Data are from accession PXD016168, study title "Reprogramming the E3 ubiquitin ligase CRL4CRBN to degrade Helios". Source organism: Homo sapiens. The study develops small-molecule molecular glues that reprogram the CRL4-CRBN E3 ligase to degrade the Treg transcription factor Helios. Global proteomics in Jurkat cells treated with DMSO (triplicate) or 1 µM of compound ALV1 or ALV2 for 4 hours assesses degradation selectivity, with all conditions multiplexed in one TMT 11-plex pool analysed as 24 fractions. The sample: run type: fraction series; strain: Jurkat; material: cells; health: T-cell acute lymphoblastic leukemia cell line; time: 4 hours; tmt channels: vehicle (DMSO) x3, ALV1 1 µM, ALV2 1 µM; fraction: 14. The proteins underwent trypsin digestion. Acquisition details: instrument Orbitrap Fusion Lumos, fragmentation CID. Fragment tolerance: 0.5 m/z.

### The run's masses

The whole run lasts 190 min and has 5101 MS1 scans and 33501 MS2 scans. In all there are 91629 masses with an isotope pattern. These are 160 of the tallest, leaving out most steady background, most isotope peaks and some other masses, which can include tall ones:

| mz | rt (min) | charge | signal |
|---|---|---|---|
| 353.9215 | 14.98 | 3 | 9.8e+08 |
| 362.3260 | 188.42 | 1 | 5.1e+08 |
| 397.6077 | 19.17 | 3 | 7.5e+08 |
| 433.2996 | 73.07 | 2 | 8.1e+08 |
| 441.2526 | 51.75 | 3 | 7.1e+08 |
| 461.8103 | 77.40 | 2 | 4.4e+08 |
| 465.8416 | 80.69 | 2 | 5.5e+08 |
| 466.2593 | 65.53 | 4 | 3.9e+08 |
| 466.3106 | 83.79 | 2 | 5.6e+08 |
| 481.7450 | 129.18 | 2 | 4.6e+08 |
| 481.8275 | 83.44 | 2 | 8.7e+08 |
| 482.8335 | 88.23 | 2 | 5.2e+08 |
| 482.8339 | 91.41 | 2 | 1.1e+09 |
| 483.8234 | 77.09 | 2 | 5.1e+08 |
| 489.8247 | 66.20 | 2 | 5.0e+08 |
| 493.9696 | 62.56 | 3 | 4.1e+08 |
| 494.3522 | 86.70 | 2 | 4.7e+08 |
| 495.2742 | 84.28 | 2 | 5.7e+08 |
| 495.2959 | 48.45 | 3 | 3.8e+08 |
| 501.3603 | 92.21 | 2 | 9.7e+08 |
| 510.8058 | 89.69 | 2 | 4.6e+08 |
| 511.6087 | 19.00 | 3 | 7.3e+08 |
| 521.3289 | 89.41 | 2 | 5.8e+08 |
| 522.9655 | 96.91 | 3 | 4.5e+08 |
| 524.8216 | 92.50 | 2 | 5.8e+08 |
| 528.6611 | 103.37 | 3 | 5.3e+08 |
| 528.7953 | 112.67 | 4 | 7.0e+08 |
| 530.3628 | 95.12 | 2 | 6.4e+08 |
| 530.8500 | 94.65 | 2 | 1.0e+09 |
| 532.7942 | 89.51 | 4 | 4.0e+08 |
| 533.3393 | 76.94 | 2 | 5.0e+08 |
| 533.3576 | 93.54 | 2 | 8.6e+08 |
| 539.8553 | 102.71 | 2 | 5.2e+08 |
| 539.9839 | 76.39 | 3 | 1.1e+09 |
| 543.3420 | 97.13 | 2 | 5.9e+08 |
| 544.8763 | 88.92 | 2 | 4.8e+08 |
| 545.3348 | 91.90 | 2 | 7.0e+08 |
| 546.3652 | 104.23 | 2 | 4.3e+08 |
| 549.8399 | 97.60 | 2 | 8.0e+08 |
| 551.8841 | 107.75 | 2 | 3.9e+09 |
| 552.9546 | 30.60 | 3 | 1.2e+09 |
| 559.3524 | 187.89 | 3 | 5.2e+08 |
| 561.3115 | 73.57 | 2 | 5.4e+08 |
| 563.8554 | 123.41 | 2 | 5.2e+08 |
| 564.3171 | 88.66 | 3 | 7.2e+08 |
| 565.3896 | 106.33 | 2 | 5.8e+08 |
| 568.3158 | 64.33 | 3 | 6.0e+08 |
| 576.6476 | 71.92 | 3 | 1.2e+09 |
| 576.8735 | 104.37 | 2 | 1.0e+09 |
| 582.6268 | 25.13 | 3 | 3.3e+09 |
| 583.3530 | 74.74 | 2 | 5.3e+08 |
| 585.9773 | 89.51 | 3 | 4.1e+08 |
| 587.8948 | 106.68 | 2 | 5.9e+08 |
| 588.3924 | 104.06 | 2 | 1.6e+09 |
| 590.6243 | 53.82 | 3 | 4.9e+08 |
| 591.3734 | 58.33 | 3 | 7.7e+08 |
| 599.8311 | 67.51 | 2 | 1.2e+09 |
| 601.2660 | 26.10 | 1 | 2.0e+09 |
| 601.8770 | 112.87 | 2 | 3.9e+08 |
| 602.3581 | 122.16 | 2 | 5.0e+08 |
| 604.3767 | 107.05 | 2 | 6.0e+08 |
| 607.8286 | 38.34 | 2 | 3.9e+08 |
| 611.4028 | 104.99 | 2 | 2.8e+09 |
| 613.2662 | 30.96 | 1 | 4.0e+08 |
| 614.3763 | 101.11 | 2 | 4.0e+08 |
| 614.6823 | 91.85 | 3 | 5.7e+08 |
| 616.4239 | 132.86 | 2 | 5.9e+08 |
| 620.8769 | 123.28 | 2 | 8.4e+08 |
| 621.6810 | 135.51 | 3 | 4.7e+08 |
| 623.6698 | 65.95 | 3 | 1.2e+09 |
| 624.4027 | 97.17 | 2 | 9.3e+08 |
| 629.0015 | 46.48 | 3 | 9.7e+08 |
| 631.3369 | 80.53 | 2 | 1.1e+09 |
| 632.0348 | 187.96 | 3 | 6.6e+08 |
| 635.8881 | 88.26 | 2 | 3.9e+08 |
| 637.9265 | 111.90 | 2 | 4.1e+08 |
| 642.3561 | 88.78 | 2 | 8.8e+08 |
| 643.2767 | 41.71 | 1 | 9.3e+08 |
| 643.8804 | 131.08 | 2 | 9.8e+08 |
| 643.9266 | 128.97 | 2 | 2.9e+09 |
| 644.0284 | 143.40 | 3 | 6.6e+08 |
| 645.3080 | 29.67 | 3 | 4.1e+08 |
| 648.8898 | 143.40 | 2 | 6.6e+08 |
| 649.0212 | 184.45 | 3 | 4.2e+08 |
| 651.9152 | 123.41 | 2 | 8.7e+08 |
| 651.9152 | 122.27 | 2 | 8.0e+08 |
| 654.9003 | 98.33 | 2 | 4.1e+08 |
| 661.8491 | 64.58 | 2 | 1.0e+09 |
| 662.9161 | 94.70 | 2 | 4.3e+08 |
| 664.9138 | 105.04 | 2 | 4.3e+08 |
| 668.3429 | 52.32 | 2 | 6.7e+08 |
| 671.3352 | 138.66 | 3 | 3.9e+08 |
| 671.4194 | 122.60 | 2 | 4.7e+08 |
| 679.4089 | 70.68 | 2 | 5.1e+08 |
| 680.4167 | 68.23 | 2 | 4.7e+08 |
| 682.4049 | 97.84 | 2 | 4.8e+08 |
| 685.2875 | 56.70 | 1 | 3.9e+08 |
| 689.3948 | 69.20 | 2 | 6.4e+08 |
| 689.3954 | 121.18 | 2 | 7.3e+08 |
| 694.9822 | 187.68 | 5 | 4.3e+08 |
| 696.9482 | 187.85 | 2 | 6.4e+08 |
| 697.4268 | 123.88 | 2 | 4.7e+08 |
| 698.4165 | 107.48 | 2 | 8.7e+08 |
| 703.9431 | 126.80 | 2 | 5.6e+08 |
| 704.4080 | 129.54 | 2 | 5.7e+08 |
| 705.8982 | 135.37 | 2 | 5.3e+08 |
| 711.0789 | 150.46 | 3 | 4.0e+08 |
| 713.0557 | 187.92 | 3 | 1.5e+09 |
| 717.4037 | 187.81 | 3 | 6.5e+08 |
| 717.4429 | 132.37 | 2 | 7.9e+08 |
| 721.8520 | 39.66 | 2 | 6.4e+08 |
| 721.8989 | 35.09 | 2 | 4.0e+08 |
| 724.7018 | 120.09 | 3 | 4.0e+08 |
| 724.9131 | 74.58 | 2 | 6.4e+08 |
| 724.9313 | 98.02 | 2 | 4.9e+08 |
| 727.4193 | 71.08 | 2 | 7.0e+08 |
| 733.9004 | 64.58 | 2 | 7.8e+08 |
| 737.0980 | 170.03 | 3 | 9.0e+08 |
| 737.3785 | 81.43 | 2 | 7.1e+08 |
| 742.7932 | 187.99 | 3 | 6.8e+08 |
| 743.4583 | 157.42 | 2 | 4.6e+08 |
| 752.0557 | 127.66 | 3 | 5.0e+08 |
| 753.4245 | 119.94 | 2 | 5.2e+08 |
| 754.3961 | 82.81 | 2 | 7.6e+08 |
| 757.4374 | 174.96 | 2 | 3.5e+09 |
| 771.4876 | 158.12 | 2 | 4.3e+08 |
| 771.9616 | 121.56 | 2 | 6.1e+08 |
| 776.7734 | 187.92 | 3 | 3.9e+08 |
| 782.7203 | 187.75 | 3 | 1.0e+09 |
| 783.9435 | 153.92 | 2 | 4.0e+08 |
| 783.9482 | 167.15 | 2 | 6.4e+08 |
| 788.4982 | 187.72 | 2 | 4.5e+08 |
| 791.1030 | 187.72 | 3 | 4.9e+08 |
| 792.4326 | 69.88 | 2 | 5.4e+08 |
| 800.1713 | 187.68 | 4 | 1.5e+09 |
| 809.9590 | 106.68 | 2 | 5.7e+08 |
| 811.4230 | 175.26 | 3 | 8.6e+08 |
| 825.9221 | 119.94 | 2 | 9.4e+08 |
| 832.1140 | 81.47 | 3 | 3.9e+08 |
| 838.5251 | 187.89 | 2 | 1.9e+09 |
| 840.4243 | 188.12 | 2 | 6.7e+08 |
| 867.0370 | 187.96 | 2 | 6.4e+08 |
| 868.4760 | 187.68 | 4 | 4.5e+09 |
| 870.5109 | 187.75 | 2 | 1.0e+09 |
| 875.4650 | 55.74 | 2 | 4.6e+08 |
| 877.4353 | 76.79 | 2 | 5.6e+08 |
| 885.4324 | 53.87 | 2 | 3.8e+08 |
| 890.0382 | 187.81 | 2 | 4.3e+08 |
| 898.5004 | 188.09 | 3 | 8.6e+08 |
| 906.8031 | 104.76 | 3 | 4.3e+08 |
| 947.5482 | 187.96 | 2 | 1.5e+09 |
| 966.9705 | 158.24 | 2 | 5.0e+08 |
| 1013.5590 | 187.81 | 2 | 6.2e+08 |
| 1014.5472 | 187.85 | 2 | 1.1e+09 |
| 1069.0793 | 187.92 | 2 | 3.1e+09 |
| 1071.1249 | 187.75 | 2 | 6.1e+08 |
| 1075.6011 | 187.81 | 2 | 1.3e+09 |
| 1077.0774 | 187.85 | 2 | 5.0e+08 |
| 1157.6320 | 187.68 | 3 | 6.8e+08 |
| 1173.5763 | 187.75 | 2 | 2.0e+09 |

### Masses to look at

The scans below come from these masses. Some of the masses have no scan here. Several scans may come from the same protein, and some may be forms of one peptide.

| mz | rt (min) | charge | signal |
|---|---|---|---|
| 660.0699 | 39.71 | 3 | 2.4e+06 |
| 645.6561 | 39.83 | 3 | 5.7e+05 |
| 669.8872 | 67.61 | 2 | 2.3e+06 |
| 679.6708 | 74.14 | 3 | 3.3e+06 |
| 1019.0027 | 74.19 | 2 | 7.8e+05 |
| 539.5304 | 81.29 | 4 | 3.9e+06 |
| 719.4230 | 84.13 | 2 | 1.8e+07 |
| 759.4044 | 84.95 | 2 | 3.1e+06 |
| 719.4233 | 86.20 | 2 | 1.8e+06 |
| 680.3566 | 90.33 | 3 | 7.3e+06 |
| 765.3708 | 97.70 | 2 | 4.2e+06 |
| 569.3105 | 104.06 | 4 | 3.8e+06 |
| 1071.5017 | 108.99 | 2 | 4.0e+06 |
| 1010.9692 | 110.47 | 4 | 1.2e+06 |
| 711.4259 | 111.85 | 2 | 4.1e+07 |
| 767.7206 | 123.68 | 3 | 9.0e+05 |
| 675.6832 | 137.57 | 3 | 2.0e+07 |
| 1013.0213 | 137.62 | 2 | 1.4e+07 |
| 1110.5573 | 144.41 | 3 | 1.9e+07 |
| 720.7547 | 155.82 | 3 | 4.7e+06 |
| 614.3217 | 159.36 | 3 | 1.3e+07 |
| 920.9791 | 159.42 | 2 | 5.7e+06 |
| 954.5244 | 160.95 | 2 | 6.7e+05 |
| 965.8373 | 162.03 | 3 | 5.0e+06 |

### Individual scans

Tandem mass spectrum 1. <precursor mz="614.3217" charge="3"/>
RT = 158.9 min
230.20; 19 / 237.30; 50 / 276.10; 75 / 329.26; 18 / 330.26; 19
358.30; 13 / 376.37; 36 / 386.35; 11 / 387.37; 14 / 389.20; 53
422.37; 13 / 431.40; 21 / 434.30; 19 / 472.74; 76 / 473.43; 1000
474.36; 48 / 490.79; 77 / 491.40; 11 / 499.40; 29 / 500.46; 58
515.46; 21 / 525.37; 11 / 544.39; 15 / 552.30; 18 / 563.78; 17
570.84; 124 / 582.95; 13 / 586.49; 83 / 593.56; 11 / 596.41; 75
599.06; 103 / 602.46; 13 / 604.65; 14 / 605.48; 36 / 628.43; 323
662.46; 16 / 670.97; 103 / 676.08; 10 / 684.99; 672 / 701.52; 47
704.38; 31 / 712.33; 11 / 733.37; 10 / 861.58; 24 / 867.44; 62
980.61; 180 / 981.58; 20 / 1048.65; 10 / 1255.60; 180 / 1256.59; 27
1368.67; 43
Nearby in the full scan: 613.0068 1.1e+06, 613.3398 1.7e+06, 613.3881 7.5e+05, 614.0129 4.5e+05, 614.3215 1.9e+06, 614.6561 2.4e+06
Best candidate: [TMT6plex]-QWC[Carbamidomethyl]YLC[Carbamidomethyl]DLPK[TMT6plex]
Conf.: almost certain
Source protein: Interferon regulatory factor 2-binding protein 1 (IRF2BP1, Q8IU81)
Identified fragments:
376.37 → y1
473.43 → y2
237.30 → y2^2+
586.49 → y3
701.52 → y4
861.58 → y5
431.40 → y5^2+
544.39 → b2
704.38 → b3
867.44 → b4
980.61 → b5
490.79 → b5^2+
570.84 → b6^2+
1255.60 → b7
628.43 → b7^2+
1368.67 → b8
684.99 → b8^2+
474.36 → y2 isotope
981.58 → b5 isotope
1256.59 → b7 isotope

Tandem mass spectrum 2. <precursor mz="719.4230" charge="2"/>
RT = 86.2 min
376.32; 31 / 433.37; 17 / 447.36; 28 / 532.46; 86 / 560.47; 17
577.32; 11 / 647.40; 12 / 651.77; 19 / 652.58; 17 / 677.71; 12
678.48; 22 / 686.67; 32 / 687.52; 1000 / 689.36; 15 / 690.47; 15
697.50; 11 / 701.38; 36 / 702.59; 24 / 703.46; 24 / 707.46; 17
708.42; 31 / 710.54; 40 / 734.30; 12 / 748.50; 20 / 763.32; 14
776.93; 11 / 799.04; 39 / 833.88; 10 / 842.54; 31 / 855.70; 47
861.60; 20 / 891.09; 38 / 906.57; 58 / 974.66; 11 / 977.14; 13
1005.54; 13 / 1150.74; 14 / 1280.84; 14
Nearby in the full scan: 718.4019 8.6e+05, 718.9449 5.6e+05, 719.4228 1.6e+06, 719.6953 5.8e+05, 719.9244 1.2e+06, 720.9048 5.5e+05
Best candidate: [TMT6plex]-SM[Oxidation]ILTDVGK[TMT6plex]
Conf.: highly likely
Source protein: Rho GTPase-activating protein 15 (ARHGAP15, Q53QZ3)
Identified fragments:
376.32 → y1
433.37 → y2
532.46 → y3
748.50 → y5
690.47 → b4
906.57 → b6
447.36 → b2-NH3
710.54 → precursor-H2O^2+

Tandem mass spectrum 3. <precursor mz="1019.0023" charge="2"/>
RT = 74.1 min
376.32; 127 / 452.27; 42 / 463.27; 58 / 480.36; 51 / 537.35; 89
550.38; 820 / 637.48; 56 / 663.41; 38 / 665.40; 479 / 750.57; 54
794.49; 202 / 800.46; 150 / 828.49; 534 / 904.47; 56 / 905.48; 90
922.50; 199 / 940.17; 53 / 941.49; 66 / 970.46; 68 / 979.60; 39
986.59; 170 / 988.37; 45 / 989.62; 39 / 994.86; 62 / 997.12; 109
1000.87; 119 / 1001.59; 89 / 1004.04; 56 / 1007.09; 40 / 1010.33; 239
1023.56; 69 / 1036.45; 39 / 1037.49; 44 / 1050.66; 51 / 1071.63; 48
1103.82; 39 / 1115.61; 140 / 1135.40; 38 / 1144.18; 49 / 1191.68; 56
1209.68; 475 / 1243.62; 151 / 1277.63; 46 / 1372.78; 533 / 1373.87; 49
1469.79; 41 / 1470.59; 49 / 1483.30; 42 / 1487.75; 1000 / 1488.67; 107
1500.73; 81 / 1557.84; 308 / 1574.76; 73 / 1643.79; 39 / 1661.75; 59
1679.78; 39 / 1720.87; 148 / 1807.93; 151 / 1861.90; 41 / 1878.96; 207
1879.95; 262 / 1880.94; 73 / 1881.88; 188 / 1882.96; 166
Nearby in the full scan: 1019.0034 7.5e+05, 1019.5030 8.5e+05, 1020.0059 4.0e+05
Best candidate: [TMT6plex]-SYGQYWTQEDSSK[TMT6plex]
Conf.: almost certain
Source protein: Centrosome-associated protein ALMS1 (ALMS1, Q8TCU4)
Identified fragments:
376.32 → y1
550.38 → y3
794.49 → y5
922.50 → y6
1023.56 → y7
1209.68 → y8
1372.78 → y9
1500.73 → y10
1557.84 → y11
1720.87 → y12
480.36 → b2
537.35 → b3
828.49 → b5
1115.61 → b7
1243.62 → b8
1487.75 → b10
1574.76 → b11
1661.75 → b12
904.47 → y6-H2O
905.48 → y6-NH3
1191.68 → y8-H2O
1469.79 → b10-H2O
1470.59 → b10-NH3
1643.79 → b12-H2O
452.27 → a2
637.48 → a4
800.46 → a5
986.59 → a6
665.40 → y4 or b4
1010.33 → precursor-H2O^2+
1373.87 → y9 isotope
1488.67 → b10 isotope

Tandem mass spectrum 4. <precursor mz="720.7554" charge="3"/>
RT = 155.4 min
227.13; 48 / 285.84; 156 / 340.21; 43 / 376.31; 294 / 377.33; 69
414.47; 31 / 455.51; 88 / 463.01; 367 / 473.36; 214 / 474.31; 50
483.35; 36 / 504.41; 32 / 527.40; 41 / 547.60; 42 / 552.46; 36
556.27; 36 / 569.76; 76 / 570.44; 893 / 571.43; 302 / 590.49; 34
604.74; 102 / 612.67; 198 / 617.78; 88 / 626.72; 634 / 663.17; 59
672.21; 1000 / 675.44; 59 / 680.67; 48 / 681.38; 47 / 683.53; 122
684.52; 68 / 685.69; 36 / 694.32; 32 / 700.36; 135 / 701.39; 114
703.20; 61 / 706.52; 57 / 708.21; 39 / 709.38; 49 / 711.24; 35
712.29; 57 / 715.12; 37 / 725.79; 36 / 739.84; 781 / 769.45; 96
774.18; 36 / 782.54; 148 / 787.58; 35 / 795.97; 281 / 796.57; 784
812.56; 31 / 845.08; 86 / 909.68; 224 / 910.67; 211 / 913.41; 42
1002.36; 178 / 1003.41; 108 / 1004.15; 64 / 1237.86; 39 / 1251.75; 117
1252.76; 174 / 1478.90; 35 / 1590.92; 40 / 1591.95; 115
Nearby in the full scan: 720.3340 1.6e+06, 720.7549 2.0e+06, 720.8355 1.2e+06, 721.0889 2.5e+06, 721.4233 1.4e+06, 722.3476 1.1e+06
Best candidate: [TMT6plex]-YYRPDLTIPEIPPK[TMT6plex]
Conf.: almost certain
Source protein: Ubiquinol-cytochrome c reductase complex assembly factor 6 (UQCC6, Q69YU5)
Identified fragments:
376.31 → y1
473.36 → y2
570.44 → y3
285.84 → y3^2+
683.53 → y4
812.56 → y5
909.68 → y6
455.51 → y6^2+
556.27 → b2
463.01 → b5^2+
569.76 → b7^2+
1251.75 → b8
626.72 → b8^2+
739.84 → b10^2+
1590.92 → b11
795.97 → b11^2+
552.46 → y3-H2O
617.78 → b8-H2O^2+ or b8-NH3^2+
377.33 → y1 isotope
474.31 → y2 isotope
571.43 → y3 isotope

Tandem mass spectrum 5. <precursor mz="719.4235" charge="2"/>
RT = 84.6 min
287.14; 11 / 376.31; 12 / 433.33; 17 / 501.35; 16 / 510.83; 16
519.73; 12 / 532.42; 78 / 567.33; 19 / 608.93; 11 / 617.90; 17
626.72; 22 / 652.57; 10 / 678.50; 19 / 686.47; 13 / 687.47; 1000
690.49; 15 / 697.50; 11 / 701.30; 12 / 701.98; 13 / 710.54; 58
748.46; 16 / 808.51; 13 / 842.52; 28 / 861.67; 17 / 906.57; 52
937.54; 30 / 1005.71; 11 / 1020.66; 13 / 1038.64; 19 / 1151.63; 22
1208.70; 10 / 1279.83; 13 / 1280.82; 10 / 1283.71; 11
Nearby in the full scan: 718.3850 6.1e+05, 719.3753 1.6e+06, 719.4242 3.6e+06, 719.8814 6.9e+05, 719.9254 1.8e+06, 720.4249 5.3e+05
The same precursor as scan 2, but 2 min earlier. Recurring here: that scan's b4, b6, y1, y2 and y3.
Best candidate: [TMT6plex]-SM[Oxidation]ILTDVGK[TMT6plex]
Conf.: highly likely
Source protein: Rho GTPase-activating protein 15 (ARHGAP15, Q53QZ3)
Identified fragments:
376.31 → y1
433.33 → y2
532.42 → y3
690.49 → b4
906.57 → b6
710.54 → precursor-H2O^2+

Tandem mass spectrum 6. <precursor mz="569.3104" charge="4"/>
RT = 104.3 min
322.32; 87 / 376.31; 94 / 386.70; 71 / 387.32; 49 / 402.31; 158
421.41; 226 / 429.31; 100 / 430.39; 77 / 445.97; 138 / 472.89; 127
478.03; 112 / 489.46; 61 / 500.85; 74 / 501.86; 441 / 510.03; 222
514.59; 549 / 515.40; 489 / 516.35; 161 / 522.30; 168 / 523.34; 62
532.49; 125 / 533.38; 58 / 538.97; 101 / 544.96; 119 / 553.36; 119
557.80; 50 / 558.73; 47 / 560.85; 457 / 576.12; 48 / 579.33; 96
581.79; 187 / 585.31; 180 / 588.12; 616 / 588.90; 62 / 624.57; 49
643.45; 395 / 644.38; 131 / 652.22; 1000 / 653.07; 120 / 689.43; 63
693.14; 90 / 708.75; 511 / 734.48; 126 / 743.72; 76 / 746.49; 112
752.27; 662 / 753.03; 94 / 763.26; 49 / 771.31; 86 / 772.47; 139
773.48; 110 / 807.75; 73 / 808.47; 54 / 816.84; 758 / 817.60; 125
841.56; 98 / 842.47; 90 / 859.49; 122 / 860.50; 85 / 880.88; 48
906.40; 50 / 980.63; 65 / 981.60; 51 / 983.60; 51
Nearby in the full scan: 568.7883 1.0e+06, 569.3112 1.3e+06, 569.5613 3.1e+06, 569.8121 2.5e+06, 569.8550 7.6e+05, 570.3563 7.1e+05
Best candidate: [TMT6plex]-ATLQESLQFHRPDFISR
Conf.: almost certain
Source protein: Centrosome-associated protein ALMS1 (ALMS1, Q8TCU4)
Identified fragments:
522.30 → y4
734.48 → y6
445.97 → y7^2+
588.12 → y9^2+
652.22 → y10^2+
708.75 → y11^2+
472.89 → y11^3+
752.27 → y12^2+
501.86 → y12^3+
816.84 → y13^2+
544.96 → y13^3+
402.31 → b2
643.45 → b4
772.47 → b5
859.49 → b6
624.57 → b9^2+
693.14 → b10^2+
771.31 → b11^2+
841.56 → b6-H2O
514.59 → y8^2+ or b11^3+
523.34 → y4 isotope
644.38 → b4 isotope
860.50 → b6 isotope

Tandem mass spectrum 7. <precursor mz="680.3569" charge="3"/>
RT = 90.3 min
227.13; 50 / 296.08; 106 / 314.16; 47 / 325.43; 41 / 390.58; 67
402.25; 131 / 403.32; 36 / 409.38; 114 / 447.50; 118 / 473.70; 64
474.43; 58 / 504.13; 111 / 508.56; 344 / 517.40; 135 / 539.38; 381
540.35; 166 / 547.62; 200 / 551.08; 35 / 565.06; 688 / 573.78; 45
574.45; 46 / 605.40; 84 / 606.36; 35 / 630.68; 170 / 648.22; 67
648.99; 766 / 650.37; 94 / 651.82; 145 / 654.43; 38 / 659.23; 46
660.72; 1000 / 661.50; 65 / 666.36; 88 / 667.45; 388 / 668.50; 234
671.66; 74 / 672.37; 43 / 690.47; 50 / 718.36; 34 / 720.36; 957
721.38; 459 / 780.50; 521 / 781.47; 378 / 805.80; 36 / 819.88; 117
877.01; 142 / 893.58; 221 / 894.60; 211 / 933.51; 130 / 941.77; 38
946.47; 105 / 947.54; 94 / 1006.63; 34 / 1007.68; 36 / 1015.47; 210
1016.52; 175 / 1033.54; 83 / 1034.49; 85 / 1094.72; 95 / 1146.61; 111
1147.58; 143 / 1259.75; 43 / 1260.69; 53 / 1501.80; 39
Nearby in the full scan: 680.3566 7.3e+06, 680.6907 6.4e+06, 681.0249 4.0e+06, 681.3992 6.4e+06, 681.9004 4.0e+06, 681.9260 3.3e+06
Best candidate: [TMT6plex]-C[Carbamidomethyl]SQDPESLLLQHNLR
Conf.: almost certain
Source protein: Signal transducer and activator of transcription 2 (STAT2, P52630)
Identified fragments:
402.25 → y3
539.38 → y4
667.45 → y5
780.50 → y6
893.58 → y7
447.50 → y7^2+
1006.63 → y8
504.13 → y8^2+
547.62 → y9^2+
660.72 → y11^2+
605.40 → b3
720.36 → b4
409.38 → b5^2+
946.47 → b6
1033.54 → b7
517.40 → b7^2+
1146.61 → b8
573.78 → b8^2+
1259.75 → b9
630.68 → b9^2+
819.88 → b12^2+
650.37 → y5-NH3
1015.47 → b7-H2O
508.56 → b7-H2O^2+
565.06 → b8-H2O^2+
403.32 → y3 isotope
540.35 → y4 isotope
606.36 → b3 isotope
721.38 → b4 isotope

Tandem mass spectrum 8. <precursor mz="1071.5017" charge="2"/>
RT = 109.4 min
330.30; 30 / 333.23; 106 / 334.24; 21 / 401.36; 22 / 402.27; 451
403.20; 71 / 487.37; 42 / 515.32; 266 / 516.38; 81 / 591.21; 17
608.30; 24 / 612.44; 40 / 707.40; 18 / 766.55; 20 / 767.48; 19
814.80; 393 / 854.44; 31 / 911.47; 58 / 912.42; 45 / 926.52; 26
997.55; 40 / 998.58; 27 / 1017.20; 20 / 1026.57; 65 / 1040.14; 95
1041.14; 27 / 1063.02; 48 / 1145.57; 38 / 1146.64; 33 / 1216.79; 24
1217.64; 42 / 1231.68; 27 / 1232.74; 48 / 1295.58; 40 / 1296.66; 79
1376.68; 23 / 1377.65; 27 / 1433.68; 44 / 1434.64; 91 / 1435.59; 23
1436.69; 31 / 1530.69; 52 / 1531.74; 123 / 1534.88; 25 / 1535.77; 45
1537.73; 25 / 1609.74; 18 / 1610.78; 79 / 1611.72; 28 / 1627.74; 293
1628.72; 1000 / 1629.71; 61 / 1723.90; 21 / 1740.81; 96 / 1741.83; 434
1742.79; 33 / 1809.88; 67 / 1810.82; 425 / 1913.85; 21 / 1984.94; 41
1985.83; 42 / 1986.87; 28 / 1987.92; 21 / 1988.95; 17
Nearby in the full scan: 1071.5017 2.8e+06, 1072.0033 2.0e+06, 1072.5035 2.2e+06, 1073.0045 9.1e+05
Best candidate: [TMT6plex]-GDIPPGC[Carbamidomethyl]AAYGFVC[Carbamidomethyl]DGTR
Conf.: almost certain
Source protein: Host cell factor 1 (HCFC1, P51610)
Identified fragments:
333.23 → y3
608.30 → y5
707.40 → y6
854.44 → y7
911.47 → y8
1145.57 → y10
1376.68 → y12
1433.68 → y13
1530.69 → y14
1627.74 → y15
814.80 → y15^2+
1740.81 → y16
402.27 → b2
515.32 → b3
612.44 → b4
766.55 → b6
926.52 → b7
997.55 → b8
1231.68 → b10
1534.88 → b13
1809.88 → b15
591.21 → y5-NH3
1609.74 → y15-H2O
1610.78 → y15-NH3
1723.90 → y16-NH3
487.37 → a3
403.20 → b2 isotope
516.38 → b3 isotope
998.58 → b8 isotope
1146.64 → y10 isotope
1611.72 → y15-NH3 isotope

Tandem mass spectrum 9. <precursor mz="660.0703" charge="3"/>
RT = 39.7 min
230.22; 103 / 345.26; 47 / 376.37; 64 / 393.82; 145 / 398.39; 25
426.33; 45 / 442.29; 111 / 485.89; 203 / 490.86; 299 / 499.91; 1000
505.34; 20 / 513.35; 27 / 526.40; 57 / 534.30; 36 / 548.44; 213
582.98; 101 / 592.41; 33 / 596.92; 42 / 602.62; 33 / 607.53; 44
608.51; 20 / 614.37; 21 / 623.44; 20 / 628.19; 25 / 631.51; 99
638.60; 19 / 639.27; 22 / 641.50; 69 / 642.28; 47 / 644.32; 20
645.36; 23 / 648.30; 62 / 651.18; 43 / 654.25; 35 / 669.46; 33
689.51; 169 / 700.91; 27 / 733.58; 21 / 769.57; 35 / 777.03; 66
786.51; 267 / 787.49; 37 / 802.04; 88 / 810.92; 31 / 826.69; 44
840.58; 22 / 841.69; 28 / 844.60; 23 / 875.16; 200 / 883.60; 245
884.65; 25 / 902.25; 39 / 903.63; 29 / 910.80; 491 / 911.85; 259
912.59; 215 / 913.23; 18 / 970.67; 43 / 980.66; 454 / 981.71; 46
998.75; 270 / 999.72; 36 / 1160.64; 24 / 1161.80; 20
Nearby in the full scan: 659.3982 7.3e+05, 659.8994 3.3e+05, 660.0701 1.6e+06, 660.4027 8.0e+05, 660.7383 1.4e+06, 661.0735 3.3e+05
Best candidate: [TMT6plex]-PVSQK[TMT6plex]PPPPSEK[TMT6plex]
Conf.: almost certain
Source protein: BAG family molecular chaperone regulator 3 (BAG3, O95817)
Identified fragments:
376.37 → y1
505.34 → y2
592.41 → y3
689.51 → y4
345.26 → y4^2+
786.51 → y5
393.82 → y5^2+
883.60 → y6
442.29 → y6^2+
980.66 → y7
490.86 → y7^2+
669.46 → y8^2+
733.58 → y9^2+
777.03 → y10^2+
826.69 → y11^2+
426.33 → b2
513.35 → b3
641.50 → b4
998.75 → b5
499.91 → b5^2+
548.44 → b6^2+
596.92 → b7^2+
802.04 → b11^2+
769.57 → y5-NH3
623.44 → b4-H2O
398.39 → a2
787.49 → y5 isotope
884.65 → y6 isotope
999.72 → b5 isotope

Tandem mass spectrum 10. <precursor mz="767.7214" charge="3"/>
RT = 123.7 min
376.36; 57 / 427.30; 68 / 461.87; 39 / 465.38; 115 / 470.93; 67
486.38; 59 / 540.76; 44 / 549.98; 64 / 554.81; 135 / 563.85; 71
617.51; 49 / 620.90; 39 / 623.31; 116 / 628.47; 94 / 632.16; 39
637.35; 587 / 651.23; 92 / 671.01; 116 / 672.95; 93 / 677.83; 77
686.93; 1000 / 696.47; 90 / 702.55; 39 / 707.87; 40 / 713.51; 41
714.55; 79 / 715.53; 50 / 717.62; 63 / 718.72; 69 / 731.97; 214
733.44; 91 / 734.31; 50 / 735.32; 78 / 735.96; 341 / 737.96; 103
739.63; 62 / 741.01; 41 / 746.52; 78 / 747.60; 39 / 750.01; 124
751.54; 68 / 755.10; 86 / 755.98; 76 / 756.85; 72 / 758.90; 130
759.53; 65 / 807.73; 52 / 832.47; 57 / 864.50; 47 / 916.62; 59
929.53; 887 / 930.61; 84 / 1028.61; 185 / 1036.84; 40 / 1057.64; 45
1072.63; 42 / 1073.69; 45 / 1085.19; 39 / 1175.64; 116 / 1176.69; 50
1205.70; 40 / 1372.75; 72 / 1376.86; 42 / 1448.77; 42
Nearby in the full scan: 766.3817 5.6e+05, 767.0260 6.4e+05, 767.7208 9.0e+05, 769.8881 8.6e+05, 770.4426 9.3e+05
Best candidate: [TMT6plex]-NSHEGVSWFVPVENVESR
Conf.: highly likely
Source protein: Centrosome-associated protein ALMS1 (ALMS1, Q8TCU4)
Identified fragments:
733.44 → y6
832.47 → y7
929.53 → y8
465.38 → y8^2+
1028.61 → y9
1175.64 → y10
1448.77 → y12
427.30 → b6^2+
470.93 → b7^2+
563.85 → b8^2+
637.35 → b9^2+
1372.75 → b10
686.93 → b10^2+
628.47 → b9-H2O^2+
734.31 → y6 isotope
930.61 → y8 isotope
1176.69 → y10 isotope

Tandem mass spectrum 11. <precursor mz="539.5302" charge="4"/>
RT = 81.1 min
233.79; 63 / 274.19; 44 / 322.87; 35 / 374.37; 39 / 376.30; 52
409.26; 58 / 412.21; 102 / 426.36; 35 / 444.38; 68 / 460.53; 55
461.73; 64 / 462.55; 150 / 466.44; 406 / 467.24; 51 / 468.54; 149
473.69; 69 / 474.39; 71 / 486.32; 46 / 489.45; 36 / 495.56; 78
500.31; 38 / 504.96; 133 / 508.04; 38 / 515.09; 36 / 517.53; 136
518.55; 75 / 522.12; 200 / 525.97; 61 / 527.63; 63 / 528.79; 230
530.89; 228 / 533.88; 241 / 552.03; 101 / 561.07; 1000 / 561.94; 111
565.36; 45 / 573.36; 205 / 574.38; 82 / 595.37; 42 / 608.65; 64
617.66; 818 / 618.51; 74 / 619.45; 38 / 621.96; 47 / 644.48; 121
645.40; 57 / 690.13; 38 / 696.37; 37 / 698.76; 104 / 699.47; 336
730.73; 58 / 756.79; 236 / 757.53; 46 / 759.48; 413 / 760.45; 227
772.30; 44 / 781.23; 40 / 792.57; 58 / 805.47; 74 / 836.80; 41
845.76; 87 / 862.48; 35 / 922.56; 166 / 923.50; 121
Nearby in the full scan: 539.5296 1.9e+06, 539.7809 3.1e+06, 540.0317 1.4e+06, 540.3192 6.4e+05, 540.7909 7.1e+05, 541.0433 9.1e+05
Best candidate: [TMT6plex]-LTEADYLSSHLTEGPHR
Conf.: almost certain
Source protein: Tudor-interacting repair regulator protein (NUDT16L1, Q9BRJ7)
Identified fragments:
409.26 → y3
595.37 → y5
696.37 → y6
517.53 → y9^2+
561.07 → y10^2+
617.66 → y11^2+
412.21 → y11^3+
698.76 → y12^2+
756.79 → y13^2+
504.96 → y13^3+
444.38 → b2
573.36 → b3
644.48 → b4
759.48 → b5
845.76 → b13^2+
552.03 → y10-H2O^2+
426.36 → b2-H2O
466.44 → y4 or y12^3+
922.56 → b6 or b15^2+
574.38 → b3 isotope
645.40 → b4 isotope
760.45 → b5 isotope

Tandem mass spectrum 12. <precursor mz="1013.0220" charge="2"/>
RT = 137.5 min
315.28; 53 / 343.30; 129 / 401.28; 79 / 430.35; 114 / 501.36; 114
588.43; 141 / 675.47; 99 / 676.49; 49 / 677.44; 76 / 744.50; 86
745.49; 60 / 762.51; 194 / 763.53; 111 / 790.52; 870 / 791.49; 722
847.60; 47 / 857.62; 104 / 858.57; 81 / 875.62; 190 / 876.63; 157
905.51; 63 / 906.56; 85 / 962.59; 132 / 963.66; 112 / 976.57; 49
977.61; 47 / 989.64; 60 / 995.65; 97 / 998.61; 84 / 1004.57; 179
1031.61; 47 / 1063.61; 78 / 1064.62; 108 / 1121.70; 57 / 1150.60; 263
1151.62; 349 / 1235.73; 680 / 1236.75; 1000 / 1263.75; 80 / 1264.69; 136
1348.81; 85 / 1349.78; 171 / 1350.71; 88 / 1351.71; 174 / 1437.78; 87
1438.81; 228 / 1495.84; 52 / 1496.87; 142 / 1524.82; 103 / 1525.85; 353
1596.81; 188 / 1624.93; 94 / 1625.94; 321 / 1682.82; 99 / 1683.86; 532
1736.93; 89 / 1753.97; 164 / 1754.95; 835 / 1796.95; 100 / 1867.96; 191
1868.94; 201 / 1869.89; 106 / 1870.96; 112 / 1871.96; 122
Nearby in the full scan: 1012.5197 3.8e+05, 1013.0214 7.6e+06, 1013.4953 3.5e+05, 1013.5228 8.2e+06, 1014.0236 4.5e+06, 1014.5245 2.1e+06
Best candidate: [TMT6plex]-LSASSSISSADLFEEPR
Conf.: almost certain
Source protein: ADP-ribosylation factor GTPase-activating protein 3 (ARFGAP3, Q9NP61)
Identified fragments:
401.28 → y3
677.44 → y5
790.52 → y6
905.51 → y7
976.57 → y8
1063.61 → y9
1150.60 → y10
1263.75 → y11
1350.71 → y12
1437.78 → y13
1524.82 → y14
1682.82 → y16
343.30 → b1
430.35 → b2
501.36 → b3
588.43 → b4
675.47 → b5
762.51 → b6
875.62 → b7
962.59 → b8
1235.73 → b11
1348.81 → b12
1495.84 → b13
1624.93 → b14
1753.97 → b15
744.50 → b6-H2O
857.62 → b7-H2O
1031.61 → b9-H2O
315.28 → a1
847.60 → a7
676.49 → b5 isotope
763.53 → b6 isotope

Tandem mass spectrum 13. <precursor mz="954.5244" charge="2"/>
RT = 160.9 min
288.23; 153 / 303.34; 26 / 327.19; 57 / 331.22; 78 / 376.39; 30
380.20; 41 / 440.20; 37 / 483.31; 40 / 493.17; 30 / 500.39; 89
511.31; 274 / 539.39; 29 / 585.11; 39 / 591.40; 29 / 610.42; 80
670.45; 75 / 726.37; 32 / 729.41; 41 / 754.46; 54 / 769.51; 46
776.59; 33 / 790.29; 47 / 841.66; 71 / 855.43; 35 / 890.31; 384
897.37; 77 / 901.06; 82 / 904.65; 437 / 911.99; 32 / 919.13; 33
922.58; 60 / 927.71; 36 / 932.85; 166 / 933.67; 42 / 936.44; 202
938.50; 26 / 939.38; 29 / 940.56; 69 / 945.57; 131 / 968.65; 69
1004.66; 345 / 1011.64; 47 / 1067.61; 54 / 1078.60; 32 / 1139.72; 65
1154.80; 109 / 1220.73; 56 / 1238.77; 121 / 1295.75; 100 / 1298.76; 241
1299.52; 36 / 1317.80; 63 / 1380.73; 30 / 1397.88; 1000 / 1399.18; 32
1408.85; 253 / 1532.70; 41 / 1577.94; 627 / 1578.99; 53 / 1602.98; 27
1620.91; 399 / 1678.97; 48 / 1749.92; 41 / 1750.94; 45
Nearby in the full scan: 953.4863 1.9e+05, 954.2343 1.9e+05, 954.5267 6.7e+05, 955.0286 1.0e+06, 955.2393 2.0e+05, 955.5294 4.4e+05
Best candidate: [TMT6plex]-TPYYSVAQVGIPDLR
Conf.: almost certain
Source protein: Vacuolar fusion protein MON1 homolog A (MON1A, Q86VX9)
Identified fragments:
288.23 → y2
500.39 → y4
670.45 → y6
769.51 → y7
968.65 → y9
1067.61 → y10
1154.80 → y11
1317.80 → y12
1577.94 → y14
331.22 → b1
591.40 → b3
754.46 → b4
940.56 → b6
1011.64 → b7
1139.72 → b8
1238.77 → b9
1295.75 → b10
1408.85 → b11
1620.91 → b13
483.31 → y4-NH3
922.58 → b6-H2O
1220.73 → b9-H2O
1602.98 → b13-H2O
303.34 → a1
945.57 → precursor-H2O^2+
1578.99 → y14 isotope

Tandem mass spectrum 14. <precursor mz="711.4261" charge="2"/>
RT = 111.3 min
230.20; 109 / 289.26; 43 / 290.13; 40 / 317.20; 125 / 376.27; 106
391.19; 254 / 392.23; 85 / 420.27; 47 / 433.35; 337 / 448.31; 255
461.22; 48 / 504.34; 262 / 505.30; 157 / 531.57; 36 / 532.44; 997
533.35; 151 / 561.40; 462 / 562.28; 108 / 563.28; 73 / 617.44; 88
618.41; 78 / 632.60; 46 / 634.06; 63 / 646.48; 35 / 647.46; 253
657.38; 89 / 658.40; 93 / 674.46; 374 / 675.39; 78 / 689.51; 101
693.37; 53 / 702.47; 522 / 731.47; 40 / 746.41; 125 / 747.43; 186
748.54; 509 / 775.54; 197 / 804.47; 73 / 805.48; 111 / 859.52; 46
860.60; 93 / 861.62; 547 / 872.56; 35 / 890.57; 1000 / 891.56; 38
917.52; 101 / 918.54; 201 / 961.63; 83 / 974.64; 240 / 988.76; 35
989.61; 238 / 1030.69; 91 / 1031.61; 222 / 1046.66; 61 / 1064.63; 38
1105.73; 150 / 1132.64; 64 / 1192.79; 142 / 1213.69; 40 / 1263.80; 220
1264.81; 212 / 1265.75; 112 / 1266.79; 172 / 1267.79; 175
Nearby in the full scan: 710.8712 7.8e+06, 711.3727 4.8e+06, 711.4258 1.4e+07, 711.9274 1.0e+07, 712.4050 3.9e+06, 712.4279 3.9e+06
Compared with scan 2, this peptide measures about 15.99 Da lighter. The peaks in common include scan 2's y1, y2, y3 and y5. Moved by the same mass: that scan's b4 to 674.46, b6 to 890.57.
Best candidate: [TMT6plex]-SMILTDVGK[TMT6plex]
Conf.: almost certain
Source protein: Rho GTPase-activating protein 15 (ARHGAP15, Q53QZ3)
Identified fragments:
376.27 → y1
433.35 → y2
532.44 → y3
647.46 → y4
748.54 → y5
861.62 → y6
974.64 → y7
1105.73 → y8
317.20 → b1
448.31 → b2
561.40 → b3
674.46 → b4
775.54 → b5
890.57 → b6
989.61 → b7
1046.66 → b8
731.47 → y5-NH3
872.56 → b6-H2O
289.26 → a1
420.27 → a2
646.48 → a4
961.63 → a7
702.47 → precursor-H2O^2+
562.28 → b3 isotope
675.39 → b4 isotope
891.56 → b6 isotope

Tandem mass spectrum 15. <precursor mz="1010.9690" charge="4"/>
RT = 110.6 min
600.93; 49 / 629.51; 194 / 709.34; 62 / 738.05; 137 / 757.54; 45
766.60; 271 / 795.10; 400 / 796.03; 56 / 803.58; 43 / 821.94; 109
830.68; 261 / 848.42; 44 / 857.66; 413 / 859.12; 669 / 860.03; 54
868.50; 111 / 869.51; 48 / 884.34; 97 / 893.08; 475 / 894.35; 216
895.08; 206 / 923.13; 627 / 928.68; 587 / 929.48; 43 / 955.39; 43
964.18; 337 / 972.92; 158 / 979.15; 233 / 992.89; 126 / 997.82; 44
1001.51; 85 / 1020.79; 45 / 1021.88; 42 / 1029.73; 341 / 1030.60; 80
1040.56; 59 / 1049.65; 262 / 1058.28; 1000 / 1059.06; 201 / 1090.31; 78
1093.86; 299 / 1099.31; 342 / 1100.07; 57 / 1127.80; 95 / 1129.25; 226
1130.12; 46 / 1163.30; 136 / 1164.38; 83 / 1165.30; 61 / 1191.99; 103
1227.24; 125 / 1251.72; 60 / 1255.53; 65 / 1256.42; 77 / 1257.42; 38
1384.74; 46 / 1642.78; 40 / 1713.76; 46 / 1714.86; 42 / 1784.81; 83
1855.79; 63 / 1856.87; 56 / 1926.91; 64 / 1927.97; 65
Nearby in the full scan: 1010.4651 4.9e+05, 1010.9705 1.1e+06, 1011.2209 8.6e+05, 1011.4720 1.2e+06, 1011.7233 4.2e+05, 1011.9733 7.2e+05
Best candidate: [TMT6plex]-DFGYGVEEEEEEAAAAGGGVGAGAGGGC[Carbamidomethyl]GPGGADSSK[TMT6plex]PR
Conf.: almost certain
Source protein: Ras-related GTP-binding protein C (RRAGC, Q9HB90)
Identified fragments:
629.51 → y3
803.58 → y5
600.93 → y10^2+
709.34 → y12^2+
738.05 → y13^2+
766.60 → y14^2+
795.10 → y15^2+
830.68 → y16^2+
859.12 → y17^2+
894.35 → y18^2+
923.13 → y19^2+
1029.73 → y22^2+
1058.28 → y23^2+
1093.86 → y24^2+
1129.25 → y25^2+
868.50 → b6
1713.76 → b13
857.66 → b13^2+
1784.81 → b14
893.08 → b14^2+
1855.79 → b15
928.68 → b15^2+
1926.91 → b16
1049.65 → b19^2+
1099.31 → b20^2+
1127.80 → b21^2+
1163.30 → b22^2+
1191.99 → b23^2+
1227.24 → b24^2+
1040.56 → b19-H2O^2+
972.92 → y20^2+ or y31^3+
869.51 → b6 isotope
1714.86 → b13 isotope
1856.87 → b15 isotope
1927.97 → b16 isotope

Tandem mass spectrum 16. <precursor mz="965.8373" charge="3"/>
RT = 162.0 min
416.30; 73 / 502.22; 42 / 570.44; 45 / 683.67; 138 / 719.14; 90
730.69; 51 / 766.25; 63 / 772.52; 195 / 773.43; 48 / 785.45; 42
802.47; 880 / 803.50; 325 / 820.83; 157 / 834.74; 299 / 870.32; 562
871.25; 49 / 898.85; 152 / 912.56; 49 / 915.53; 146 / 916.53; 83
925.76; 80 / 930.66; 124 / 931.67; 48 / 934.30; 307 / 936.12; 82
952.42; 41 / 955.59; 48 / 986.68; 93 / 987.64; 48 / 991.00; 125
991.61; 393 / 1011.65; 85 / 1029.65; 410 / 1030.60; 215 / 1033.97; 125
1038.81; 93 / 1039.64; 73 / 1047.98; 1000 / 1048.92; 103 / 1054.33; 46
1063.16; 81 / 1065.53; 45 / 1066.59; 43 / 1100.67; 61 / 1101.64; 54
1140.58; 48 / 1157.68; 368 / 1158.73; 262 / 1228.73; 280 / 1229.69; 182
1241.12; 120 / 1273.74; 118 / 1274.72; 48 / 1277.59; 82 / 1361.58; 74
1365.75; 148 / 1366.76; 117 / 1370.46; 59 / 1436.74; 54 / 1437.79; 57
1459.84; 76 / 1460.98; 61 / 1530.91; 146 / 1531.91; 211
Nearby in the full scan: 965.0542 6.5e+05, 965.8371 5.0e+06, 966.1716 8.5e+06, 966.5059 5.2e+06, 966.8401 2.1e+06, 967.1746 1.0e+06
Best candidate: [TMT6plex]-LVQSDGTVPFWAHAGNAIPSSDQIR
Conf.: almost certain
Source protein: Protein ERGIC-53 (LMAN1, P49257)
Identified fragments:
416.30 → y3
802.47 → y7
915.53 → y8
986.68 → y9
1100.67 → y10
1157.68 → y11
1228.73 → y12
1365.75 → y13
683.67 → y13^2+
1436.74 → y14
719.14 → y14^2+
934.30 → y17^2+
1033.97 → y19^2+
1277.59 → y24^2+
570.44 → b3
772.52 → b5
930.66 → b7
1029.65 → b8
1273.74 → b10
1459.84 → b11
1530.91 → b12
766.25 → b12^2+
834.74 → b13^2+
870.32 → b14^2+
898.85 → b15^2+
955.59 → b16^2+
991.00 → b17^2+
1047.98 → b18^2+
1241.12 → b22^2+
785.45 → y7-NH3
1140.58 → y11-NH3
912.56 → b7-H2O
1011.65 → b8-H2O
1038.81 → b18-H2O^2+
773.43 → b5 isotope
803.50 → y7 isotope
916.53 → y8 isotope
931.67 → b7 isotope
987.64 → y9 isotope
1030.60 → b8 isotope
1158.73 → y11 isotope
1229.69 → y12 isotope
1274.72 → b10 isotope
1366.76 → y13 isotope
1437.79 → y14 isotope
1460.98 → b11 isotope

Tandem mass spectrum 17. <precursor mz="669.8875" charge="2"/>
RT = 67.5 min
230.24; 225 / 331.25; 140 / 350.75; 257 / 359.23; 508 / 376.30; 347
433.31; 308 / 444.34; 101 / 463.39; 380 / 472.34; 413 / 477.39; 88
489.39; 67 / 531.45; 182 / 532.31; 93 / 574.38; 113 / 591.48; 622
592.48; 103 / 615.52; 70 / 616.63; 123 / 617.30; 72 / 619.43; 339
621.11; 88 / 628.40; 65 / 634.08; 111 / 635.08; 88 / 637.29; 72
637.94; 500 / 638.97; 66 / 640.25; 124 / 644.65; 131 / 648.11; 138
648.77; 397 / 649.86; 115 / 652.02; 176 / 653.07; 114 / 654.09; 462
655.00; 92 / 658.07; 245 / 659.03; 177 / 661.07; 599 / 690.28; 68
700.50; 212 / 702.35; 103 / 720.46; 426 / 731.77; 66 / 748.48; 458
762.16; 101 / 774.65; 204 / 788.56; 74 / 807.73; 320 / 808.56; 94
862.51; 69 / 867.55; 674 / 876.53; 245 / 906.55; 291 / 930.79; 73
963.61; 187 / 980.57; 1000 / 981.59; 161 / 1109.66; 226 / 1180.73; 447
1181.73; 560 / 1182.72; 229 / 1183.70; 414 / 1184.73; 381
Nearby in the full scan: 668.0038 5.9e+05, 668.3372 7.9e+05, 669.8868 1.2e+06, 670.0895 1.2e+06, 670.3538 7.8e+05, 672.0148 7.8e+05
Best candidate: [TMT6plex]-ELFEQSK[TMT6plex]
Conf.: almost certain
Source protein: Centrosome-associated protein ALMS1 (ALMS1, Q8TCU4)
Identified fragments:
376.30 → y1
463.39 → y2
720.46 → y4
867.55 → y5
980.57 → y6
359.23 → b1
472.34 → b2
619.43 → b3
748.48 → b4
876.53 → b5
574.38 → y3-NH3
331.25 → a1
444.34 → a2
591.48 → a3 or y3
963.61 → b6 or y6-NH3
661.07 → precursor-H2O^2+
981.59 → y6 isotope

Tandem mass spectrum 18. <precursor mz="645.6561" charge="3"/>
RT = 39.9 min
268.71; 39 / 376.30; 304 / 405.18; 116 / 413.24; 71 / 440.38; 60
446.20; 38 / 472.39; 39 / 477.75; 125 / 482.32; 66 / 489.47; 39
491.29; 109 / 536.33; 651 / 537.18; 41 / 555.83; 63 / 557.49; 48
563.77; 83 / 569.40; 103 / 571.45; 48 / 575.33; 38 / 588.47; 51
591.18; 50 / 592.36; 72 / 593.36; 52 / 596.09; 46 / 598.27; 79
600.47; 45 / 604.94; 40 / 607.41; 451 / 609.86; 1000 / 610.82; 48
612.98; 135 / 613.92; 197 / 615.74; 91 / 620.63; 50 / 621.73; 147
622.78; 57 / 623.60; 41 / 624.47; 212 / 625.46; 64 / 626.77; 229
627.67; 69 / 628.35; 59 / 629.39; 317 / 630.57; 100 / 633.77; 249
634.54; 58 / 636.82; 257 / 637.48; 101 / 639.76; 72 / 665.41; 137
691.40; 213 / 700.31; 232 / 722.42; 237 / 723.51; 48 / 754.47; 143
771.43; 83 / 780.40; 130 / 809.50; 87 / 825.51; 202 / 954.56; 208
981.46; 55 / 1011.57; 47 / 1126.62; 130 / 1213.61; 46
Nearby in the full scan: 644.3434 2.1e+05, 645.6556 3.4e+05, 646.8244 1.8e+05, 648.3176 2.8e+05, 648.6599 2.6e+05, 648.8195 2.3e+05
Best candidate: [TMT6plex]-PLEGQAEGDSGEC[Carbamidomethyl]K[TMT6plex]
Conf.: almost certain
Source protein: Nuclear pore complex protein Nup50 (NUP50, Q9UKX7)
Identified fragments:
376.30 → y1
536.33 → y2
268.71 → y2^2+
665.41 → y3
722.42 → y4
809.50 → y5
405.18 → y5^2+
981.46 → y7
491.29 → y7^2+
555.83 → y8^2+
440.38 → b2
569.40 → b3
754.47 → b5
825.51 → b6
954.56 → b7
477.75 → b7^2+
1011.57 → b8
1126.62 → b9
563.77 → b9^2+
1213.61 → b10
607.41 → b10^2+
700.31 → b12^2+
780.40 → b13^2+
482.32 → y7-H2O^2+
626.77 → b11-H2O^2+
691.40 → b12-H2O^2+
771.43 → b13-H2O^2+
537.18 → y2 isotope
723.51 → y4 isotope

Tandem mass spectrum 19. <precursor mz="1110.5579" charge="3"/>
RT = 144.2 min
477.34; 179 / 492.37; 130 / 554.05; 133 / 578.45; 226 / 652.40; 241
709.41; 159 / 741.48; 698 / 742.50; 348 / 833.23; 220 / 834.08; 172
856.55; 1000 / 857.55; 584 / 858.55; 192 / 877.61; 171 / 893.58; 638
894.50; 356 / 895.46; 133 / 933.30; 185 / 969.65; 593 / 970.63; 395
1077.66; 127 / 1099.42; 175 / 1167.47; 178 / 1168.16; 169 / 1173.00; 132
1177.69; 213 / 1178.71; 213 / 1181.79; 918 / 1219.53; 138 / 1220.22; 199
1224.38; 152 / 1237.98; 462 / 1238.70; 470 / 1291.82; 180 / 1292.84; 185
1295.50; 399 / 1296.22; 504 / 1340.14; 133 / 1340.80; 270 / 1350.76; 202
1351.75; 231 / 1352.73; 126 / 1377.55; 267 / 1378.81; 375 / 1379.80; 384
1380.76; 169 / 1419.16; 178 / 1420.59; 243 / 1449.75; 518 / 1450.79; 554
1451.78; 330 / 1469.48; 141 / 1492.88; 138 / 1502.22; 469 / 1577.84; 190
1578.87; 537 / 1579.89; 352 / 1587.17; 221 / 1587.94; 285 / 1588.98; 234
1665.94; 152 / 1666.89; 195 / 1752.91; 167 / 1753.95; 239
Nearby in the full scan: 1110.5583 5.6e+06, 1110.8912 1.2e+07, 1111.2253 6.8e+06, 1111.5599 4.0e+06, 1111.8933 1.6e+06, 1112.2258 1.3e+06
Best candidate: [TMT6plex]-VYC[Carbamidomethyl]GPSPSC[Carbamidomethyl]LVQSSSLSNAHIDYTTK[TMT6plex]
Conf.: almost certain
Source protein: Host cell factor 1 (HCFC1, P51610)
Identified fragments:
477.34 → y2
578.45 → y3
741.48 → y4
856.55 → y5
969.65 → y6
554.05 → y7^2+
1177.69 → y8
1291.82 → y9
1378.81 → y10
1578.87 → y12
1665.94 → y13
1752.91 → y14
1340.14 → y23^2+
492.37 → b2
652.40 → b3
709.41 → b4
1077.66 → b8
1350.76 → b10
1449.75 → b11
1577.84 → b12
833.23 → b13^2+
1237.98 → b21^2+
1295.50 → b22^2+
893.58 → b6 or y23^3+
1219.53 → y20^2+ or b9-H2O
742.50 → y4 isotope
857.55 → y5 isotope
970.63 → y6 isotope
1379.80 → y10 isotope
1450.79 → b11 isotope
1579.89 → y12 isotope
1666.89 → y13 isotope

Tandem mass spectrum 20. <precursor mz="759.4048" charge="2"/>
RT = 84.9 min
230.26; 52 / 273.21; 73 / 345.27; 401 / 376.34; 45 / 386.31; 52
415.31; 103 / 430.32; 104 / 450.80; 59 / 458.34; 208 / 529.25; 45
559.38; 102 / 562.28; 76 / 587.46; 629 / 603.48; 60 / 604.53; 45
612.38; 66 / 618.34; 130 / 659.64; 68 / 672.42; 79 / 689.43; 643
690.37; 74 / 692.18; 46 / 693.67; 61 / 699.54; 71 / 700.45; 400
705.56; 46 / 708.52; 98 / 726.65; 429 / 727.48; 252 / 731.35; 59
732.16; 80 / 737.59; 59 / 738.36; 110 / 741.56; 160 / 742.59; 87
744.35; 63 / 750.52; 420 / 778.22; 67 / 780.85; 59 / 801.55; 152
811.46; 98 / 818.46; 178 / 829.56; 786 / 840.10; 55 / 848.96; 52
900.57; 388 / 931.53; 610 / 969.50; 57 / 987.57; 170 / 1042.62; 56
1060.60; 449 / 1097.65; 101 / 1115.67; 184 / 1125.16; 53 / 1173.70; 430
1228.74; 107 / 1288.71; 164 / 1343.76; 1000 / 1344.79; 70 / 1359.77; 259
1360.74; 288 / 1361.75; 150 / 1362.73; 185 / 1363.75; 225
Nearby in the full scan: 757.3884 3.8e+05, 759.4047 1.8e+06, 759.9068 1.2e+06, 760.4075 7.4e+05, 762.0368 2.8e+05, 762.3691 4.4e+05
Best candidate: [TMT6plex]-DIELEASQLDR
Conf.: almost certain
Source protein: Structural maintenance of chromosomes protein 1B (SMC1B, Q8NDV3)
Identified fragments:
618.34 → y5
689.43 → y6
818.46 → y7
931.53 → y8
1060.60 → y9
1173.70 → y10
345.27 → b1
458.34 → b2
700.45 → b4
829.56 → b5
900.57 → b6
987.57 → b7
1115.67 → b8
1228.74 → b9
1343.76 → b10
273.21 → y2-NH3
386.31 → y3-NH3
1042.62 → y9-H2O
811.46 → b5-H2O
969.50 → b7-H2O
1097.65 → b8-H2O
430.32 → a2
559.38 → a3
801.55 → a5
587.46 → b3 or y10^2+
750.52 → precursor-H2O^2+
690.37 → y6 isotope
1344.79 → b10 isotope

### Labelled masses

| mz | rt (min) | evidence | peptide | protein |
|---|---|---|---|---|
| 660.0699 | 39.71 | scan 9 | [TMT6plex]-PVSQK[TMT6plex]PPPPSEK[TMT6plex] | BAG3 |
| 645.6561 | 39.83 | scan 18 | [TMT6plex]-PLEGQAEGDSGEC[Carbamidomethyl]K[TMT6plex] | NUP50 |
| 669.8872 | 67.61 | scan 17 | [TMT6plex]-ELFEQSK[TMT6plex] | ALMS1 |
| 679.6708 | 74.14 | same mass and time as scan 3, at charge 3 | [TMT6plex]-SYGQYWTQEDSSK[TMT6plex] | ALMS1 |
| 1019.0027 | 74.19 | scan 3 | [TMT6plex]-SYGQYWTQEDSSK[TMT6plex] | ALMS1 |
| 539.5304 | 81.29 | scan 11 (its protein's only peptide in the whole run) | [TMT6plex]-LTEADYLSSHLTEGPHR | NUDT16L1 (rests on one peptide) |
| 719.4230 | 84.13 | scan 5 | [TMT6plex]-SM[Oxidation]ILTDVGK[TMT6plex] | ARHGAP15 |
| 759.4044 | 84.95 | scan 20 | [TMT6plex]-DIELEASQLDR | SMC1B |
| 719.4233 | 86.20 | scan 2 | [TMT6plex]-SM[Oxidation]ILTDVGK[TMT6plex] | ARHGAP15 |
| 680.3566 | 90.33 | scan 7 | [TMT6plex]-C[Carbamidomethyl]SQDPESLLLQHNLR | STAT2 |
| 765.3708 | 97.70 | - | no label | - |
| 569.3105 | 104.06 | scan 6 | [TMT6plex]-ATLQESLQFHRPDFISR | ALMS1 |
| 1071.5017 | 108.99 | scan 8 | [TMT6plex]-GDIPPGC[Carbamidomethyl]AAYGFVC[Carbamidomethyl]DGTR | HCFC1 |
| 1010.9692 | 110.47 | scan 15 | [TMT6plex]-DFGYGVEEEEEEAAAAGGGVGAGAGGGC[Carbamidomethyl]GPGGADSSK[TMT6plex]PR | RRAGC |
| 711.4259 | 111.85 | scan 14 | [TMT6plex]-SMILTDVGK[TMT6plex] | ARHGAP15 |
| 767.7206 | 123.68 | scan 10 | [TMT6plex]-NSHEGVSWFVPVENVESR | ALMS1 |
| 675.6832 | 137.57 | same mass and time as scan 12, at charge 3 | [TMT6plex]-LSASSSISSADLFEEPR | ARFGAP3 |
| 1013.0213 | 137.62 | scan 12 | [TMT6plex]-LSASSSISSADLFEEPR | ARFGAP3 |
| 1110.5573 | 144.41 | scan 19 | [TMT6plex]-VYC[Carbamidomethyl]GPSPSC[Carbamidomethyl]LVQSSSLSNAHIDYTTK[TMT6plex] | HCFC1 |
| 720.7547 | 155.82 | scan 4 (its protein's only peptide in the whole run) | [TMT6plex]-YYRPDLTIPEIPPK[TMT6plex] | UQCC6 (rests on one peptide) |
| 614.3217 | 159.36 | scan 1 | [TMT6plex]-QWC[Carbamidomethyl]YLC[Carbamidomethyl]DLPK[TMT6plex] | IRF2BP1 |
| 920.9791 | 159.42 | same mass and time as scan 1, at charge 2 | [TMT6plex]-QWC[Carbamidomethyl]YLC[Carbamidomethyl]DLPK[TMT6plex] | IRF2BP1 |
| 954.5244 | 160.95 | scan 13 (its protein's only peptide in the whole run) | [TMT6plex]-TPYYSVAQVGIPDLR | MON1A (rests on one peptide) |
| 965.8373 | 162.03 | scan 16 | [TMT6plex]-LVQSDGTVPFWAHAGNAIPSSDQIR | LMAN1 |

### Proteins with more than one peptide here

- Scans 3, 6, 10 and 17: 4 peptides of Centrosome-associated protein ALMS1 (ALMS1, Q8TCU4). These scans cover residues 393-405, 2886-2892, 3954-3971 and 4035-4051 of its 4168 residues.
- Scans 8 and 19: 2 peptides of Host cell factor 1 (HCFC1, P51610). These scans cover residues 76-93 and 1951-1976 of its 2035 residues.